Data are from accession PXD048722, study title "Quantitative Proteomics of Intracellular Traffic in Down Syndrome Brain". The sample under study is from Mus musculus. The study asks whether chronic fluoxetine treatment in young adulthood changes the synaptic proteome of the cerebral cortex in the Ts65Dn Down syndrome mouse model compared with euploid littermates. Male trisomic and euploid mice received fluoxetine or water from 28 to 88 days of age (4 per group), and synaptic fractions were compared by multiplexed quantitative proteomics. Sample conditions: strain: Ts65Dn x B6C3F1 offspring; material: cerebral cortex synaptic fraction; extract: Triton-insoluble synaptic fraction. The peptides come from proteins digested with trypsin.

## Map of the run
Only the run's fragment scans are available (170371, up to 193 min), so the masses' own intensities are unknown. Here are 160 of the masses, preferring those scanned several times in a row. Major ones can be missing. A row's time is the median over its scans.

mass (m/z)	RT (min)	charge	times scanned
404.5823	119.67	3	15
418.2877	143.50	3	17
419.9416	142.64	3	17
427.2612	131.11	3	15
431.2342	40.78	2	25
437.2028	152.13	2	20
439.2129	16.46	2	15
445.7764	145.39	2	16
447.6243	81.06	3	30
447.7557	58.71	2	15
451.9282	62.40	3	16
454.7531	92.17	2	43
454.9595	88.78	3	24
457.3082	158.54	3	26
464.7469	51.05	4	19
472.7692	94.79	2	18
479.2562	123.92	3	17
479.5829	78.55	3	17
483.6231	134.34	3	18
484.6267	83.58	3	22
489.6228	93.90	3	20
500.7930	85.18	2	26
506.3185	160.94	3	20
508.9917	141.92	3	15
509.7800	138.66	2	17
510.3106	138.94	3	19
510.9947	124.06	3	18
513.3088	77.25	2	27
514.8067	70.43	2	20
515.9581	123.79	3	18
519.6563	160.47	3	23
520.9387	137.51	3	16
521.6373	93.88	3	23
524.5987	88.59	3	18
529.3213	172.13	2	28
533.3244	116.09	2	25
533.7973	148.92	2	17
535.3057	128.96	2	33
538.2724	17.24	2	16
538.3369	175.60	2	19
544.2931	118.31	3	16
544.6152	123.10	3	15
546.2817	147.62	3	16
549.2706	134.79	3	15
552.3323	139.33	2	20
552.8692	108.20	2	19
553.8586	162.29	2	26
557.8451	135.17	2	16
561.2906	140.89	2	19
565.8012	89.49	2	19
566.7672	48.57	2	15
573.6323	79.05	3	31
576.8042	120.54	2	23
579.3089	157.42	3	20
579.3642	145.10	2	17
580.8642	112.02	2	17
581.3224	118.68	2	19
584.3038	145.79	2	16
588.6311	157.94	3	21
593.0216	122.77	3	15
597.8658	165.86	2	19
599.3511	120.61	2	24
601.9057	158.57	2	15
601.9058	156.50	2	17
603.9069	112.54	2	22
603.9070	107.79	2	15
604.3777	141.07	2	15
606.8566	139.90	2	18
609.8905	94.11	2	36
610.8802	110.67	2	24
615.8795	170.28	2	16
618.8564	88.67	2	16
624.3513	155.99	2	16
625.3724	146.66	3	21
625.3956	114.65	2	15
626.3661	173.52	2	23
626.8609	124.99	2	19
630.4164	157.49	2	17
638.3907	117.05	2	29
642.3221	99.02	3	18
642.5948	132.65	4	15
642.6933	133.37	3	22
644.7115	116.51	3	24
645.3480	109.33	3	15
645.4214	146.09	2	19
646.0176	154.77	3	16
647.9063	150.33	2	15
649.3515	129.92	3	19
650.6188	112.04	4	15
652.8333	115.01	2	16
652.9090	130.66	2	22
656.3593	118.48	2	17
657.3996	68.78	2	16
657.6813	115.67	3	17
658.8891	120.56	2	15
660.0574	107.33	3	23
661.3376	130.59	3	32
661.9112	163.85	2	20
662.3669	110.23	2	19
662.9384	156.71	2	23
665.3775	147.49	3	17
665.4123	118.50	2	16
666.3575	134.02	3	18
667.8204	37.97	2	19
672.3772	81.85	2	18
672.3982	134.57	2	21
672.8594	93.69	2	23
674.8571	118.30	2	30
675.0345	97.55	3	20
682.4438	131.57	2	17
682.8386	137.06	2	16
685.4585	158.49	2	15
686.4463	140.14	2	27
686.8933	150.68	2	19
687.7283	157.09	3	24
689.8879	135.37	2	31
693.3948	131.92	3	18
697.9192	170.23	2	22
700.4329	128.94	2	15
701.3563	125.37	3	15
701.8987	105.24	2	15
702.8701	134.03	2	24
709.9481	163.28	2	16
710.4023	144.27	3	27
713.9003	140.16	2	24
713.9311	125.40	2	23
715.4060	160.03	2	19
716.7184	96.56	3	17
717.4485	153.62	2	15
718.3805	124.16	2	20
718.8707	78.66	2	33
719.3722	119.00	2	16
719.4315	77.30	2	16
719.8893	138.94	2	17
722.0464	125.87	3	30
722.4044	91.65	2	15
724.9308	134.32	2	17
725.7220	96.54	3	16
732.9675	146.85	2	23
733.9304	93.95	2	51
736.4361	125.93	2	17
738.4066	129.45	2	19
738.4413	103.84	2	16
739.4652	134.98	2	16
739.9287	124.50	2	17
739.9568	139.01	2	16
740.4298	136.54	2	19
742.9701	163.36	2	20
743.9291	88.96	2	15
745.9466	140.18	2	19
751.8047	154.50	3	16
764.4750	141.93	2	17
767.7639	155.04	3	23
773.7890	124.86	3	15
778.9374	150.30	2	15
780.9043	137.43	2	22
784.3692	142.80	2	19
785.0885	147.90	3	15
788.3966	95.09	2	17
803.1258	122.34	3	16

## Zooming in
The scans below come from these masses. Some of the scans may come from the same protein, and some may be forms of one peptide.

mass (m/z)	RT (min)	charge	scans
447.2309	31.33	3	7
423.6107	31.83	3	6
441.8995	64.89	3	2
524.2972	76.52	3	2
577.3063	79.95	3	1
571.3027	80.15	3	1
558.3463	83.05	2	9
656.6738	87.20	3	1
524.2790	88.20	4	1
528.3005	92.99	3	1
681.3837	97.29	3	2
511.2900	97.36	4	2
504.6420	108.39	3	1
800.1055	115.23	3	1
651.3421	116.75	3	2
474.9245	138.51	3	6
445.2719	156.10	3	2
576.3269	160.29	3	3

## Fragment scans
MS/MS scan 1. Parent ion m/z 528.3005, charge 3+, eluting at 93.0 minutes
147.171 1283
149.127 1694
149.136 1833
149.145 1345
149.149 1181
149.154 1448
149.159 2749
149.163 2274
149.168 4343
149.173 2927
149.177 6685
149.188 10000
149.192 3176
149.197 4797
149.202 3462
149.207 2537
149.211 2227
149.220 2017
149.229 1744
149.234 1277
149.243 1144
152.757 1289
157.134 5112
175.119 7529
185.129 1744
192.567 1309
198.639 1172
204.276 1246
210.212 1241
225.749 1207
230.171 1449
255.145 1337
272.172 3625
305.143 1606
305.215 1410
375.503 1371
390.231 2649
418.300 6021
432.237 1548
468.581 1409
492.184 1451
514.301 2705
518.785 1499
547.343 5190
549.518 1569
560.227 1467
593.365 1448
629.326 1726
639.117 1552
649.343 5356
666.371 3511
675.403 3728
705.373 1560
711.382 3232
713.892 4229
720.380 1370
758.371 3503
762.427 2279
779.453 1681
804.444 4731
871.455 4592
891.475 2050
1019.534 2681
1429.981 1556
Annotation: {"y1": 175.12, "y5": 666.37, "y6": 779.45, "y6++": 390.23, "y8++": 518.79, "b1": 418.30, "b2": 547.34, "b3": 675.40, "b4": 804.44, "y5-NH3": 649.34, "y6-NH3": 762.43, "y7-NH3": 891.48, "y8-NH3": 1019.53, "tag ion": 305.22}
Peptide call: [+304.2071]-LEQEIATYRR
How sure: 0.99
Protein: Keratin, type I cytoskeletal 14 (KRT14, P02533, Homo sapiens) (or a close relative), a common contaminant

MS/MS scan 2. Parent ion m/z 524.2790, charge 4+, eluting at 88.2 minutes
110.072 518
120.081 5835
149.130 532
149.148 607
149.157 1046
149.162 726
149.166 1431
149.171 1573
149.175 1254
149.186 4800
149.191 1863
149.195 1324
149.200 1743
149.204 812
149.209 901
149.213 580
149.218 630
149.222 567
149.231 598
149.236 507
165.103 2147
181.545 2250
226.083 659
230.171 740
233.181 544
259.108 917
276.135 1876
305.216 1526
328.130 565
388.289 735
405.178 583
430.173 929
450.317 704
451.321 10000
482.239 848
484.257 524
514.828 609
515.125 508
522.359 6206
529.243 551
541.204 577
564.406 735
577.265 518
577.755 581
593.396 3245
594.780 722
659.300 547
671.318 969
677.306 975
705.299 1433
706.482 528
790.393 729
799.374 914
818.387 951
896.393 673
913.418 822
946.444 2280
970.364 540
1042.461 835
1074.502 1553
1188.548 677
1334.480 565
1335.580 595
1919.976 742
Annotation: {"y1": 451.32, "y2": 522.36, "y3": 593.40, "y4": 706.48, "b2": 276.14, "b3": 405.18, "b5": 705.30, "b6": 818.39, "b7": 946.44, "b8": 1074.50, "b9": 1188.55, "b9++": 594.78, "b10++": 659.30, "b2-NH3": 259.11, "b8-NH3++": 529.24, "a5": 677.31, "a6": 790.39, "int EYH": 430.17, "int IQQN": 484.26, "imm H": 110.07, "imm F": 120.08, "tag ion": 305.22}
Peptide call: FQEYHIQQNEALAAK[+304.2071]
How sure: 0.99
Protein: Mitochondrial import inner membrane translocase subunit Tim9 (Timm9, Q9WV98)

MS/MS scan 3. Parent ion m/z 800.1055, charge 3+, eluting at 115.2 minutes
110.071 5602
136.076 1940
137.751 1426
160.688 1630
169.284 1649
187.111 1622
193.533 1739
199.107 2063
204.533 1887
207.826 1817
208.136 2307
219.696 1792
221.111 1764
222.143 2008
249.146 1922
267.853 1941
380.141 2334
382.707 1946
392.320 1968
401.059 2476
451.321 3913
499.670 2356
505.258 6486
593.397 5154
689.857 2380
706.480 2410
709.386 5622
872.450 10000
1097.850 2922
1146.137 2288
Compared with scan 2, this peptide measures about 304.21 Da heavier. Shared peaks include scan 2's y1, y3 and y4. Shifted by that mass: scan 2's b3 to 709.39.
Annotation: {"y1": 451.32, "y3": 593.40, "y4": 706.48, "b3": 709.39, "b4": 872.45, "b5++": 505.26, "b8++": 689.86, "imm H": 110.07, "imm Y": 136.08}
Peptide call: [+304.2071]-FQEYHIQQNEALAAK[+304.2071]
How sure: 0.99
Protein: Mitochondrial import inner membrane translocase subunit Tim9 (Timm9, Q9WV98)

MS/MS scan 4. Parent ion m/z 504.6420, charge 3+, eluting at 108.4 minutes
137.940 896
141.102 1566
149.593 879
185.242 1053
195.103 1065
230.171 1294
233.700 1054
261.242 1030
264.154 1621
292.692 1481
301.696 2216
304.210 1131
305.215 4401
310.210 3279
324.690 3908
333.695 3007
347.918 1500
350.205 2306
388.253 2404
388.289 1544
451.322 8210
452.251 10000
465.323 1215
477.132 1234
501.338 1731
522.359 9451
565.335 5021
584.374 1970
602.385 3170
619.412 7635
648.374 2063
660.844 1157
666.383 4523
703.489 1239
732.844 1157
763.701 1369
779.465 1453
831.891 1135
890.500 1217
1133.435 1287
Annotation: {"y1": 451.32, "y2": 522.36, "y3": 619.41, "y3++": 310.21, "b1": 452.25, "b2": 565.34, "b3": 666.38, "b4": 779.47, "y3-NH3": 602.39, "y3-NH3++": 301.70, "b2-CH4SO": 501.34, "b3-H2O": 648.37, "tag ion": 305.22}
Peptide call: [+304.2071]-M[+15.9949]LTINPAK[+304.2071]
How sure: 0.99
Protein: Calcium/calmodulin-dependent protein kinase type II subunit delta (Camk2d, Q6PHZ2) (or a close relative)

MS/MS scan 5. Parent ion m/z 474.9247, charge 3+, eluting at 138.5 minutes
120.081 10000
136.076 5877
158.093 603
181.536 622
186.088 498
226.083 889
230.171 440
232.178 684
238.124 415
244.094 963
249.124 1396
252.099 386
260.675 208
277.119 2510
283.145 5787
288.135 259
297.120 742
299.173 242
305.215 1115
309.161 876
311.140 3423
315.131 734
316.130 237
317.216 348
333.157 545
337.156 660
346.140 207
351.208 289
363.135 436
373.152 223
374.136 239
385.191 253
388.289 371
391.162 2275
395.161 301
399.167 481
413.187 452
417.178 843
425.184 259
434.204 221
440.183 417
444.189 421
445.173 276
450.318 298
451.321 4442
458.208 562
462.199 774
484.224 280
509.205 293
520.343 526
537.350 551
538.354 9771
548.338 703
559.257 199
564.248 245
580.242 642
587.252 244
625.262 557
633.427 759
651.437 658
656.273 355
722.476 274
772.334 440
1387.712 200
Annotation: {"y1": 451.32, "y2": 538.35, "y3": 651.44, "y4": 722.48, "b2": 311.14, "b3": 458.21, "b4": 587.25, "b6": 772.33, "y2-H2O": 520.34, "y2-H2O++": 260.68, "y3-H2O": 633.43, "y3-H2O++": 317.22, "a2": 283.15, "a4": 559.26, "int NA-CO": 158.09, "int NA": 186.09, "int EN-H2O": 226.08, "int EN": 244.09, "int FE-CO": 249.12, "int FE": 277.12, "int ENA-H2O": 297.12, "int NAL": 299.17, "int ENA": 315.13, "int FEN-H2O": 373.15, "int FEN": 391.16, "int YFE": 440.18, "int FENA": 462.20, "imm F": 120.08, "imm Y": 136.08, "tag ion": 305.22}
Peptide call: FYFENALSK[+304.2071]
How sure: 0.99
Protein: Calcium/calmodulin-dependent protein kinase type II subunit delta (Camk2d, Q6PHZ2)

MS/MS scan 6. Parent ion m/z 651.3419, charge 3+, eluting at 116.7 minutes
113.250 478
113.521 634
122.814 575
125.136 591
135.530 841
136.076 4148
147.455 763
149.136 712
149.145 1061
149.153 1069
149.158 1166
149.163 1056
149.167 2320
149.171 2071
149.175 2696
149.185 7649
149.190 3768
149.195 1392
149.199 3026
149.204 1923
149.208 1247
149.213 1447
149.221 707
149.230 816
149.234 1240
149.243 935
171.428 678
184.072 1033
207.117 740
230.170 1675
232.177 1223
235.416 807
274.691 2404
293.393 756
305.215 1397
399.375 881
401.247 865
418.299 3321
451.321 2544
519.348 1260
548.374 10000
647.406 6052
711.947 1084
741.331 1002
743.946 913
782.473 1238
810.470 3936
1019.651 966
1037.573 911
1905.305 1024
Annotation: {"y1": 451.32, "y2": 548.37, "y2++": 274.69, "b1": 418.30, "b2": 519.35, "b3": 647.41, "b4": 810.47, "a4": 782.47, "imm Y": 136.08, "tag ion": 305.22}
Peptide call: [+304.2071]-LTQYMDGSGM[+15.9949]PK[+304.2071]
How sure: 0.55
Other candidates: [+304.2071]-LTQYM[+15.9949]DGSGMPK[+304.2071] [0.45]
Protein: Calcium/calmodulin-dependent protein kinase type II subunit delta (Camk2d, Q6PHZ2)

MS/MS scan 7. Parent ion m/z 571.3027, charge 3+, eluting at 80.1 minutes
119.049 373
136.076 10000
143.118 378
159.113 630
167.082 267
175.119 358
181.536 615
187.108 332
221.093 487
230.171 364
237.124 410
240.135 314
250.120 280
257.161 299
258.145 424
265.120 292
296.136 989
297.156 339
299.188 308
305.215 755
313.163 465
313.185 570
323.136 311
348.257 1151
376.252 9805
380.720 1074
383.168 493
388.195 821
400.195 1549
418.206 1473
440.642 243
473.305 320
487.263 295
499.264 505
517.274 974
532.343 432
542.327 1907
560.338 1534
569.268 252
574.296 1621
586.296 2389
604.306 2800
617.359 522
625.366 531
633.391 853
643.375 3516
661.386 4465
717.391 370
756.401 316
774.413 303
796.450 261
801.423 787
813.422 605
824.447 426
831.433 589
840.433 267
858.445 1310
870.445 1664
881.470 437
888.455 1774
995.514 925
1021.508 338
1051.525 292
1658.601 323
Annotation: {"y1": 175.12, "y4": 418.21, "y5": 517.27, "y6": 604.31, "y7": 717.39, "y8": 774.41, "y9": 831.43, "y10": 888.46, "y11": 1051.53, "b1": 376.25, "b2": 473.31, "b3": 560.34, "b4": 661.39, "b5": 824.45, "b6": 881.47, "b8": 995.51, "y3-H2O": 313.16, "y4-H2O": 400.20, "y5-H2O": 499.26, "y6-H2O": 586.30, "y8-H2O": 756.40, "y9-H2O": 813.42, "y10-H2O": 870.45, "b3-H2O": 542.33, "b4-H2O": 643.38, "a1": 348.26, "a3": 532.34, "a4": 633.39, "a5": 796.45, "int SV-CO": 159.11, "int SV": 187.11, "int YG": 221.09, "int TY-CO": 237.12, "int GLS-H2O": 240.14, "int GLS": 258.15, "int TY": 265.12, "imm Y": 136.08, "tag ion": 305.22}
Peptide call: [+304.2071]-APSTYGGGLSVSS[-18.0106]SR
How sure: 0.40
Other candidates: [+304.2071]-APSTYGGGLSVSSS[-18.0106]R [0.40]; [+304.2071]-APSTYGGGLSVS[-18.0106]SSR [0.10]
Protein: Keratin, type I cytoskeletal 14 (KRT14, P02533, Homo sapiens) (or a close relative), a common contaminant

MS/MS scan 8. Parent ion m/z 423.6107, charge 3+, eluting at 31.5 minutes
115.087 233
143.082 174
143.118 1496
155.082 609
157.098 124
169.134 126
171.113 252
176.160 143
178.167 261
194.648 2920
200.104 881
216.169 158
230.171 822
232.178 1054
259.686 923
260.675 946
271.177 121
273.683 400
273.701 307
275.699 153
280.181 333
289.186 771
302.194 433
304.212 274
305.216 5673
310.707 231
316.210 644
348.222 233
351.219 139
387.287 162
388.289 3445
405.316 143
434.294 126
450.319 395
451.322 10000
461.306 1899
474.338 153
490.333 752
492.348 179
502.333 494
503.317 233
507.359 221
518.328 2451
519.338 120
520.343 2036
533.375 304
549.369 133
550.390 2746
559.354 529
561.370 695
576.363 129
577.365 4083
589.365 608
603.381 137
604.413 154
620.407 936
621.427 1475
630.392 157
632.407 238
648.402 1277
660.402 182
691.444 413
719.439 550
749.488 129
Annotation: {"y1": 451.32, "y2": 550.39, "y2++": 275.70, "y3": 621.43, "y5": 749.49, "b2": 520.34, "b2++": 260.68, "b3": 577.37, "b3++": 289.19, "b4": 648.40, "b5": 719.44, "y1-NH3": 434.29, "b2-H2O": 502.33, "b2-NH3": 503.32, "b3-H2O": 559.35, "b3-H2O++": 280.18, "b4-H2O": 630.39, "b5-H2O++": 351.22, "a2": 492.35, "a3": 549.37, "a4": 620.41, "a5": 691.44, "int AA-CO": 115.09, "int AA": 143.08, "int AV-CO": 143.12, "int AV": 171.11, "int GAA": 200.10, "int K[+304.2071]G": 490.33, "int K[+304.2071]GA": 561.37, "int K[+304.2071]GAA": 632.41, "tag ion": 305.22}
Peptide call: SK[+304.2071]GAAVK[+304.2071]
How sure: 0.95
Protein: Calcium/calmodulin-dependent protein kinase type II subunit delta (Camk2d, Q6PHZ2)

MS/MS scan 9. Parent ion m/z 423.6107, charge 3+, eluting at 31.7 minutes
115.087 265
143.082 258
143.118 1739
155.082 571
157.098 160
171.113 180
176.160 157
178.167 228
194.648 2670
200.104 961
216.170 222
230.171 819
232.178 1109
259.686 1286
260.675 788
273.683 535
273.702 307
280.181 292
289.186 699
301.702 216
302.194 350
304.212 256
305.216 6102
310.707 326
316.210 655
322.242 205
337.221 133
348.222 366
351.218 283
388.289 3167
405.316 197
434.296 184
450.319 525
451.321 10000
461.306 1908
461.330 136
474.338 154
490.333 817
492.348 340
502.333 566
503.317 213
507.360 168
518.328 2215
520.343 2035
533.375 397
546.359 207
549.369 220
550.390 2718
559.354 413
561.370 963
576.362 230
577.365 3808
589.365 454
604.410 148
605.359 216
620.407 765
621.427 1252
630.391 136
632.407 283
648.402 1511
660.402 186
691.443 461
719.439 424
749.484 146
The same precursor as scan 8 and at about the same time. The peaks in common include scan 8's b3, b3++, b4, b5, y1, y2, y3 and y5.
Annotation: {"y1": 451.32, "y2": 550.39, "y3": 621.43, "y5": 749.48, "b2": 520.34, "b2++": 260.68, "b3": 577.37, "b3++": 289.19, "b4": 648.40, "b5": 719.44, "y1-NH3": 434.30, "b2-H2O": 502.33, "b2-NH3": 503.32, "b3-H2O": 559.35, "b3-H2O++": 280.18, "b4-H2O": 630.39, "b5-H2O++": 351.22, "a2": 492.35, "a3": 549.37, "a4": 620.41, "a5": 691.44, "int AA-CO": 115.09, "int AA": 143.08, "int AV-CO": 143.12, "int AV": 171.11, "int GAA": 200.10, "int K[+304.2071]G": 490.33, "int K[+304.2071]GA": 561.37, "int K[+304.2071]GAA": 632.41, "tag ion": 305.22}
Peptide call: SK[+304.2071]GAAVK[+304.2071]
How sure: 0.95
Protein: Calcium/calmodulin-dependent protein kinase type II subunit delta (Camk2d, Q6PHZ2)

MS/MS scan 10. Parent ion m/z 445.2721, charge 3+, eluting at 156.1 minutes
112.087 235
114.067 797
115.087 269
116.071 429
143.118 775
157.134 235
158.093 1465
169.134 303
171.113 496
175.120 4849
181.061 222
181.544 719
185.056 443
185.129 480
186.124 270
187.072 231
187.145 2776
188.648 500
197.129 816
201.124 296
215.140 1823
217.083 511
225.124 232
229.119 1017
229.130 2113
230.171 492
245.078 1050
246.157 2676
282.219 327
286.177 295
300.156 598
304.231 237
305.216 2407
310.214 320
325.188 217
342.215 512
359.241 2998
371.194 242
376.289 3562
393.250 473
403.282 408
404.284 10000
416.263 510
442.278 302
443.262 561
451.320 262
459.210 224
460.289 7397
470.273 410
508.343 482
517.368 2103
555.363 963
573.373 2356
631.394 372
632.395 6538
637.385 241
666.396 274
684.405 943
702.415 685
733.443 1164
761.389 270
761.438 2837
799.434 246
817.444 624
Annotation: {"y1": 175.12, "y2": 246.16, "y3": 359.24, "y4": 460.29, "y5": 573.37, "y6": 702.42, "y7": 817.44, "b1": 404.28, "b2": 517.37, "b3": 632.40, "b4": 761.44, "y1-NH3": 158.09, "y2-NH3": 229.13, "y3-NH3": 342.22, "y4-H2O": 442.28, "y4-NH3": 443.26, "y5-H2O": 555.36, "y6-H2O": 684.41, "y7-H2O": 799.43, "a1": 376.29, "a4": 733.44, "int LA-CO": 157.13, "int LA": 185.13, "int LT-CO": 187.15, "int LT-H2O": 197.13, "int LD-CO": 201.12, "int LT": 215.14, "int DE-CO": 217.08, "int LD": 229.12, "int DE": 245.08, "int TLA": 286.18, "int DELT": 459.21, "imm R-NH3": 112.09, "tag ion": 305.22}
Peptide call: [+304.2071]-VLDELTLAR
How sure: 0.99
Protein: Keratin, type I cytoskeletal 14 (KRT14, P02533, Homo sapiens) (or a close relative), a common contaminant

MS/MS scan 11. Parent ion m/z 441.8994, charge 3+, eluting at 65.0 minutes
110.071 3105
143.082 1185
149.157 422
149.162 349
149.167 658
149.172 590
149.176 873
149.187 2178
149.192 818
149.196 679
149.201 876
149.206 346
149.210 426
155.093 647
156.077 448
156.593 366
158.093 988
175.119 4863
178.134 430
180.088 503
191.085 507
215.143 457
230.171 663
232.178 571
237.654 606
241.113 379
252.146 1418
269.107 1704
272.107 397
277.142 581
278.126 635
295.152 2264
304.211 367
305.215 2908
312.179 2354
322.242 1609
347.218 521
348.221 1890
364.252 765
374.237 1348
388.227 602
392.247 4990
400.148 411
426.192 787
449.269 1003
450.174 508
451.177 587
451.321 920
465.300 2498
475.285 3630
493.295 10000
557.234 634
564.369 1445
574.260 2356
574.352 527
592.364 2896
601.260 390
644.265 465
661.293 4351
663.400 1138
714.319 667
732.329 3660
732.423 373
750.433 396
Annotation: {"y1": 175.12, "y2": 312.18, "y2++": 156.59, "y4": 574.26, "y5": 661.29, "y6": 732.33, "b1": 392.25, "b2": 493.30, "b3": 592.36, "b4": 663.40, "b5": 750.43, "y1-NH3": 158.09, "y2-NH3": 295.15, "y3-NH3": 426.19, "y4-NH3": 557.23, "y5-NH3": 644.27, "y6-H2O": 714.32, "b2-H2O": 475.29, "b3-H2O": 574.35, "b5-H2O": 732.42, "a1": 364.25, "a2": 465.30, "a3": 564.37, "int MH-CO": 241.11, "int MH": 269.11, "int MMH": 400.15, "imm H": 110.07, "tag ion": 305.22}
Peptide call: [+304.2071]-STVASMMHR
How sure: 0.99
Protein: Calcium/calmodulin-dependent protein kinase type II subunit delta (Camk2d, Q6PHZ2) (or a close relative)

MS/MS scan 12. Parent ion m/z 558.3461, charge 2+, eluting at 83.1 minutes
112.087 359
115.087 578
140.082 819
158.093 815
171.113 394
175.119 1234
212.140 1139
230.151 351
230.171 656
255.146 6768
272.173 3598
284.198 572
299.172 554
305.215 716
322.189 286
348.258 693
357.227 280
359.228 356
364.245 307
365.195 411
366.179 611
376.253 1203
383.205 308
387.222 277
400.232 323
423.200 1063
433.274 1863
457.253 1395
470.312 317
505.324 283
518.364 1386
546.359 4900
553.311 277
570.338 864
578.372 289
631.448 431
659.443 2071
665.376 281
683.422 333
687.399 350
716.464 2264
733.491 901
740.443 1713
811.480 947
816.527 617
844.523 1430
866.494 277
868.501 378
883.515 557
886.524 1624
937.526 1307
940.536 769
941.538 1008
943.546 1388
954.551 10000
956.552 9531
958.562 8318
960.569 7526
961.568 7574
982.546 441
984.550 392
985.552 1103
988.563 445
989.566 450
Annotation: {"y1": 175.12, "y2": 272.17, "y3": 400.23, "y4": 457.25, "y5": 570.34, "y6": 683.42, "y7": 740.44, "b1": 376.25, "b2": 433.27, "b3": 546.36, "b4": 659.44, "b5": 716.46, "b6": 844.52, "y1-NH3": 158.09, "y2-NH3": 255.15, "y3-NH3": 383.21, "y5-NH3": 553.31, "a1": 348.26, "a3": 518.36, "a4": 631.45, "a6": 816.53, "int GLL": 284.20, "int LGQ": 299.17, "imm R-NH3": 112.09, "tag ion": 305.22}
Peptide call: [+304.2071]-AGLLGQPR
How sure: 0.99
Protein: Mitochondrial import inner membrane translocase subunit Tim9 (Timm9, Q9WV98)

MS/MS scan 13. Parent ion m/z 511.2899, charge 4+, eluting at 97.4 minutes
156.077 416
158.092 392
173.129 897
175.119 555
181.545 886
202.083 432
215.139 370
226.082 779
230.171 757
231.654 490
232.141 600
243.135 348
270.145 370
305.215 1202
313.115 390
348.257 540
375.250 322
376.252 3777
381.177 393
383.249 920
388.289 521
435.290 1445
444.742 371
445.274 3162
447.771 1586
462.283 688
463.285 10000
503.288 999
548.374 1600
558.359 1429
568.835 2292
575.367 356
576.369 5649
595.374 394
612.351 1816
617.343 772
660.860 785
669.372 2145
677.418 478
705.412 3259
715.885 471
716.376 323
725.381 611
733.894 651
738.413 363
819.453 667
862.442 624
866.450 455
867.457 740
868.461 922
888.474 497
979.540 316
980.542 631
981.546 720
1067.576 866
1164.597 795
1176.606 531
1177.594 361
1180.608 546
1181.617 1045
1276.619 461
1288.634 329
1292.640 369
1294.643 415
Annotation: {"y1": 175.12, "y2": 232.14, "y4++": 383.25, "y5++": 447.77, "y7++": 568.84, "y8++": 612.35, "y9++": 669.37, "y10++": 733.89, "b1": 376.25, "b2": 463.29, "b3": 576.37, "b4": 705.41, "b5": 819.45, "y1-NH3": 158.09, "y6-H2O++": 503.29, "y9-NH3++": 660.86, "y10-NH3++": 725.38, "b2-H2O": 445.27, "b3-H2O": 558.36, "b6-H2O": 888.47, "a1": 348.26, "a2": 435.29, "a3": 548.37, "a4": 677.42, "int NS": 202.08, "int LE-CO": 215.14, "int LE": 243.14, "tag ion": 305.22}
Peptide call: [+304.2071]-ASLENSLEETK[+304.2071]GR
How sure: 0.99
Protein: Keratin, type I cytoskeletal 14 (KRT14, P02533, Homo sapiens) (or a close relative), a common contaminant

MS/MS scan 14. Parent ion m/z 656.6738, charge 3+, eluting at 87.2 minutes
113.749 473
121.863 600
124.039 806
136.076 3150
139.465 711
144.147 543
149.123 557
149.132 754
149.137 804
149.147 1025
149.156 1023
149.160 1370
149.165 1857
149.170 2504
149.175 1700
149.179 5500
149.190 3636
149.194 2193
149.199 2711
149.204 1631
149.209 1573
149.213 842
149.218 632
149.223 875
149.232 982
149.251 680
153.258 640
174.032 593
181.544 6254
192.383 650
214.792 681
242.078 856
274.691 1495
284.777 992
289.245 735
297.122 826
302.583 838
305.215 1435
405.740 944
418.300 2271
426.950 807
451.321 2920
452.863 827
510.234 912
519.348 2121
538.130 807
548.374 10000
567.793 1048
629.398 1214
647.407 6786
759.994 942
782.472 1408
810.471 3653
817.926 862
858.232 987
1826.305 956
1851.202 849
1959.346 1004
Annotation: {"y1": 451.32, "y2": 548.37, "y2++": 274.69, "b1": 418.30, "b2": 519.35, "b3": 647.41, "b4": 810.47, "b3-H2O": 629.40, "a4": 782.47, "imm Y": 136.08, "tag ion": 305.22}
Peptide call: [+304.2071]-LTQYM[+15.9949]DGSGM[+15.9949]PK[+304.2071]
How sure: 0.99
Protein: Calcium/calmodulin-dependent protein kinase type II subunit delta (Camk2d, Q6PHZ2)

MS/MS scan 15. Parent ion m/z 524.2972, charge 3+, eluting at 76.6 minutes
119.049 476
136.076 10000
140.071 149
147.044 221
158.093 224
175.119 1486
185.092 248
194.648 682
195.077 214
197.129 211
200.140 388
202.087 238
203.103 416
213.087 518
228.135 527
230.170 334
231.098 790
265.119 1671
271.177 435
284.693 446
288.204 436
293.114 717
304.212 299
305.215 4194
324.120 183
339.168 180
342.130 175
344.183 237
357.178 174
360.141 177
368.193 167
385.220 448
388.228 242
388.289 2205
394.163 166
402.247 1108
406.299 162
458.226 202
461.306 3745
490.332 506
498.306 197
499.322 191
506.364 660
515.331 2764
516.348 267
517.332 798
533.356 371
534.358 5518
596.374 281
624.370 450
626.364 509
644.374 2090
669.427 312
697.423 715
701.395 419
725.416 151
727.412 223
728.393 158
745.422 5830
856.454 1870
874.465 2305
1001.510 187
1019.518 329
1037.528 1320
Annotation: {"y1": 175.12, "y2": 288.20, "y3": 402.25, "y4": 515.33, "y5": 644.37, "y6": 745.42, "y7": 874.47, "y8": 1037.53, "b2": 534.36, "b3": 697.42, "y1-NH3": 158.09, "y2-NH3": 271.18, "y3-NH3": 385.22, "y4-NH3": 498.31, "y5-H2O": 626.36, "y6-H2O": 727.41, "y6-NH3": 728.39, "y7-H2O": 856.45, "y8-H2O": 1019.52, "b2-H2O": 516.35, "b2-NH3": 517.33, "a2": 506.36, "a3": 669.43, "int LN-CO": 200.14, "int ET-CO": 203.10, "int ET-H2O": 213.09, "int LN": 228.14, "int ET": 231.10, "int YE-CO": 265.12, "int YE": 293.11, "int ELN-H2O": 339.17, "int ETE-H2O": 342.13, "int TEL": 344.18, "int ELN": 357.18, "int ETE": 360.14, "int YET": 394.16, "int TELN": 458.23, "int K[+304.2071]Y": 596.37, "int K[+304.2071]YE": 725.42, "imm Y": 136.08, "tag ion": 305.22}
Peptide call: TK[+304.2071]YETELNLR
How sure: 0.99
Protein: Keratin, type I cytoskeletal 14 (KRT14, P02533, Homo sapiens) (or a close relative), a common contaminant

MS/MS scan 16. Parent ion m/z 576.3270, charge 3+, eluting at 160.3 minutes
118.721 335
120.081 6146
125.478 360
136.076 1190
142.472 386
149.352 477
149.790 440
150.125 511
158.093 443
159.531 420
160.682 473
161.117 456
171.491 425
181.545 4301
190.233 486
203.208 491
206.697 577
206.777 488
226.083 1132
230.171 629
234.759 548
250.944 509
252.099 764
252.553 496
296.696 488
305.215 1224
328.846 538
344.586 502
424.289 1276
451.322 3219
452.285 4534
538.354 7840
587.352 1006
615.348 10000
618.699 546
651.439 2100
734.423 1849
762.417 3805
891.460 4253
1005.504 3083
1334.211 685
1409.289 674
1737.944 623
Relative to scan 5, this peptide measures about 304.21 Da heavier. The peaks in common include scan 5's y1, y2 and y3. Shifted by that mass: scan 5's b2 to 615.35, b3 to 762.42, b4 to 891.46.
Annotation: {"y1": 451.32, "y2": 538.35, "y3": 651.44, "b1": 452.29, "b2": 615.35, "b3": 762.42, "b4": 891.46, "b5": 1005.50, "a1": 424.29, "a2": 587.35, "a3": 734.42, "imm F": 120.08, "imm Y": 136.08, "tag ion": 305.22}
Peptide call: [+304.2071]-FYFENALSK[+304.2071]
How sure: 0.99
Protein: Calcium/calmodulin-dependent protein kinase type II subunit delta (Camk2d, Q6PHZ2)

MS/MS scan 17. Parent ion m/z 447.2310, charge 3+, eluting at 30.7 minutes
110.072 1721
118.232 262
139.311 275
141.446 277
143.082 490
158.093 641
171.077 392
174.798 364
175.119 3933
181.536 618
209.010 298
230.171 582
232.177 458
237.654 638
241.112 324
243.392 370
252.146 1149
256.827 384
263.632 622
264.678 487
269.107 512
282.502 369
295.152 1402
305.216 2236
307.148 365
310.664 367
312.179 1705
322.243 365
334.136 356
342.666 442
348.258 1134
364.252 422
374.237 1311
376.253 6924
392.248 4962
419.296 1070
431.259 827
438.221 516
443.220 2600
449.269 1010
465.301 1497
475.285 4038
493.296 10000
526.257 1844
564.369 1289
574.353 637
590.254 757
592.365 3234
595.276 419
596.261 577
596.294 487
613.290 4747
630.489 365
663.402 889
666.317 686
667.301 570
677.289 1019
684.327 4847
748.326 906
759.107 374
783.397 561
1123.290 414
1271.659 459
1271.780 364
Against scan 11, the neutral mass is about 15.99 Da heavier. Shared peaks include scan 11's b1, b2, b3, b4, y1 and y2. Moved by the same mass: that scan's y4 to 590.25, y5 to 677.29, y6 to 748.33.
Annotation: {"y1": 175.12, "y2": 312.18, "y3": 443.22, "y4": 590.25, "y5": 677.29, "y6": 748.33, "b1": 392.25, "b2": 493.30, "b3": 592.37, "b4": 663.40, "y1-NH3": 158.09, "y2-NH3": 295.15, "y4-CH4SO": 526.26, "y5-CH4SO": 613.29, "y6-CH4SO": 684.33, "y7-CH4SO": 783.40, "b2-H2O": 475.29, "b3-H2O": 574.35, "a1": 364.25, "a2": 465.30, "a3": 564.37, "int MH-CO": 241.11, "int MH": 269.11, "imm H": 110.07, "tag ion": 305.22}
Peptide call: [+304.2071]-STVASM[+15.9949]MHR
How sure: 0.99
Protein: Calcium/calmodulin-dependent protein kinase type II subunit delta (Camk2d, Q6PHZ2) (or a close relative)

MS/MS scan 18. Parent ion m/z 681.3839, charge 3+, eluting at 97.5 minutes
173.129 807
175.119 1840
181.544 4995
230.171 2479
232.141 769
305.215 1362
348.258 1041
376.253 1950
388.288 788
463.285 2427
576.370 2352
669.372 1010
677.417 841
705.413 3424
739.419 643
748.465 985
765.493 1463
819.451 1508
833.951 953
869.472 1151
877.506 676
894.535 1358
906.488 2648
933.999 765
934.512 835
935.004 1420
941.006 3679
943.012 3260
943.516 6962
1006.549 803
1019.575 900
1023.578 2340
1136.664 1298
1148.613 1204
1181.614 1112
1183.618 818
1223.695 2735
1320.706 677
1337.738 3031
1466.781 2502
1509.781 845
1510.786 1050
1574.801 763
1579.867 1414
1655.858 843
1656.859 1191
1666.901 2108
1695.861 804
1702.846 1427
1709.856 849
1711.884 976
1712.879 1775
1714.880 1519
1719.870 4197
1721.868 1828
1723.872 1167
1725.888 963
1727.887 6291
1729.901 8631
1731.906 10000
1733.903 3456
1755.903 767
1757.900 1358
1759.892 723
The same neutral mass as scan 13, in a different charge state and at about the same time. Shared peaks include scan 13's b1, b2, b3, b4, b5, y1, y2 and y9++.
Annotation: {"y1": 175.12, "y2": 232.14, "y4": 765.49, "y5": 894.54, "y6": 1023.58, "y7": 1136.66, "y8": 1223.70, "y9": 1337.74, "y9++": 669.37, "y10": 1466.78, "y11": 1579.87, "y12": 1666.90, "y12++": 833.95, "b1": 376.25, "b2": 463.29, "b3": 576.37, "b4": 705.41, "b5": 819.45, "b6": 906.49, "b7": 1019.58, "b8": 1148.61, "b12++": 934.51, "y4-NH3": 748.47, "y5-NH3": 877.51, "y6-NH3": 1006.55, "y9-NH3": 1320.71, "a1": 348.26, "a4": 677.42, "tag ion": 305.22}
Peptide call: [+304.2071]-ASLENSLEETK[+304.2071]GR
How sure: 0.99
Protein: Keratin, type I cytoskeletal 14 (KRT14, P02533, Homo sapiens) (or a close relative), a common contaminant

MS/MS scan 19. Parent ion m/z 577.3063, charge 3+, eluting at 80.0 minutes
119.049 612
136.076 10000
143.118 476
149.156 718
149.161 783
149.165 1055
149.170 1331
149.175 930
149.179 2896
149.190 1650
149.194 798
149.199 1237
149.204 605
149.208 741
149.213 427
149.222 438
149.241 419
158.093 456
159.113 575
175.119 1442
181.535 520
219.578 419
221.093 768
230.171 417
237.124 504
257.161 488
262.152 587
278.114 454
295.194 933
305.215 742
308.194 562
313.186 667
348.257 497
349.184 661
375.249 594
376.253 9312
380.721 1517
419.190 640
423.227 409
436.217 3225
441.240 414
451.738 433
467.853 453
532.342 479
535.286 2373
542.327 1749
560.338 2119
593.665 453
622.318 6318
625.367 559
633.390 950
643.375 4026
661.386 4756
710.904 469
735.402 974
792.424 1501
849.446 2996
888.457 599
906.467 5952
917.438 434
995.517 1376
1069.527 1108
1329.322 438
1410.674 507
Annotation: {"y1": 175.12, "y2": 262.15, "y3": 349.18, "y4": 436.22, "y5": 535.29, "y6": 622.32, "y7": 735.40, "y8": 792.42, "y9": 849.45, "y10": 906.47, "y11": 1069.53, "b1": 376.25, "b3": 560.34, "b4": 661.39, "b8": 995.52, "y1-NH3": 158.09, "y4-NH3": 419.19, "y10-H2O": 888.46, "b3-H2O": 542.33, "b4-H2O": 643.38, "a1": 348.26, "a3": 532.34, "a4": 633.39, "int YG": 221.09, "int YGG": 278.11, "imm Y": 136.08, "tag ion": 305.22}
Peptide call: [+304.2071]-APSTYGGGLSVSSSR
How sure: 0.99
Protein: Keratin, type I cytoskeletal 14 (KRT14, P02533, Homo sapiens) (or a close relative), a common contaminant

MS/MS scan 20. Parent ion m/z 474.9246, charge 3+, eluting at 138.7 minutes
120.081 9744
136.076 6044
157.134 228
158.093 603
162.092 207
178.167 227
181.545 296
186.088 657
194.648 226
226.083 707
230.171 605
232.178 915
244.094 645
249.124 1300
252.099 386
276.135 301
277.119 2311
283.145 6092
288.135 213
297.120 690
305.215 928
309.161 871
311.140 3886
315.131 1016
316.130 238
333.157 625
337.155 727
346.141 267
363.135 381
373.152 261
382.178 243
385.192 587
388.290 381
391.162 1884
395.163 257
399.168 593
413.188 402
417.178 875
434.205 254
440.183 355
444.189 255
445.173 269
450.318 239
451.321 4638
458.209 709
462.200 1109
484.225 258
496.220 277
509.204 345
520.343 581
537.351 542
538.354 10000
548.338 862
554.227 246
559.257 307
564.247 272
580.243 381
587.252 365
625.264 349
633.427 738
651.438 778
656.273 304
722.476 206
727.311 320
Same precursor as scan 5 and at about the same time. The peaks in common include scan 5's b2, b3, b4, y1, y2, y3 and y4.
Annotation: {"y1": 451.32, "y2": 538.35, "y3": 651.44, "y4": 722.48, "b2": 311.14, "b3": 458.21, "b4": 587.25, "y2-H2O": 520.34, "y3-H2O": 633.43, "a2": 283.15, "a4": 559.26, "int NA-CO": 158.09, "int NA": 186.09, "int EN-H2O": 226.08, "int EN": 244.09, "int FE-CO": 249.12, "int FE": 277.12, "int ENA-H2O": 297.12, "int ENA": 315.13, "int FEN-H2O": 373.15, "int FEN": 391.16, "int YFE": 440.18, "int FENA": 462.20, "int YFEN": 554.23, "imm F": 120.08, "imm Y": 136.08, "tag ion": 305.22}
Peptide call: FYFENALSK[+304.2071]
How sure: 0.99
Protein: Calcium/calmodulin-dependent protein kinase type II subunit delta (Camk2d, Q6PHZ2)

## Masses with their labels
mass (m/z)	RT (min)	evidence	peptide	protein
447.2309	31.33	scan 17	[+304.2071]-STVASM[+15.9949]MHR	Camk2d (or a close relative)
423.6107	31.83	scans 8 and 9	SK[+304.2071]GAAVK[+304.2071]	Camk2d
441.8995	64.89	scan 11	[+304.2071]-STVASMMHR	Camk2d (or a close relative)
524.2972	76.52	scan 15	TK[+304.2071]YETELNLR	KRT14 of Homo sapiens (or a close relative), a contaminant
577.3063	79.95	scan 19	[+304.2071]-APSTYGGGLSVSSSR	KRT14 of Homo sapiens (or a close relative), a contaminant
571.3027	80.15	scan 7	[+304.2071]-APSTYGGGLSVSS[-18.0106]SR (site uncertain)	KRT14 of Homo sapiens (or a close relative), a contaminant
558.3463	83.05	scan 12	[+304.2071]-AGLLGQPR	Timm9
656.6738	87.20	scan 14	[+304.2071]-LTQYM[+15.9949]DGSGM[+15.9949]PK[+304.2071]	Camk2d
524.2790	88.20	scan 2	FQEYHIQQNEALAAK[+304.2071]	Timm9
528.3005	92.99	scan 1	[+304.2071]-LEQEIATYRR	KRT14 of Homo sapiens (or a close relative), a contaminant
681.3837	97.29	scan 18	[+304.2071]-ASLENSLEETK[+304.2071]GR	KRT14 of Homo sapiens (or a close relative), a contaminant
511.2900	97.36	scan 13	[+304.2071]-ASLENSLEETK[+304.2071]GR	KRT14 of Homo sapiens (or a close relative), a contaminant
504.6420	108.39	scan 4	[+304.2071]-M[+15.9949]LTINPAK[+304.2071]	Camk2d (or a close relative)
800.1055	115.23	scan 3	[+304.2071]-FQEYHIQQNEALAAK[+304.2071]	Timm9
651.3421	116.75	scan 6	[+304.2071]-LTQYMDGSGM[+15.9949]PK[+304.2071] (site uncertain)	Camk2d
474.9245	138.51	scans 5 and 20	FYFENALSK[+304.2071]	Camk2d
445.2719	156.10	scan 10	[+304.2071]-VLDELTLAR	KRT14 of Homo sapiens (or a close relative), a contaminant
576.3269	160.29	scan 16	[+304.2071]-FYFENALSK[+304.2071]	Camk2d

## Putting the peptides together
- Scans 1, 7, 10, 13, 15, 18 and 19: 5 peptides of Keratin, type I cytoskeletal 14 (KRT14, P02533, Homo sapiens), a common contaminant. These scans cover residues 42-56, 202-211, 224-232, 353-365 and 408-417 of its 472 residues. 2 of the peptides could also come from a close relative.
- Scans 2, 3 and 12: 2 peptides of Mitochondrial import inner membrane translocase subunit Tim9 (Timm9, Q9WV98). These scans cover residues 67-89 of its 89 residues.
- Scans 4, 5, 6, 8, 9, 11, 14, 16, 17 and 20: 5 peptides of Calcium/calmodulin-dependent protein kinase type II subunit delta (Camk2d, Q6PHZ2). These scans cover residues 148-154, 252-259, 276-284, 397-405 and 434-445 of its 499 residues. 2 of the peptides could also come from a close relative.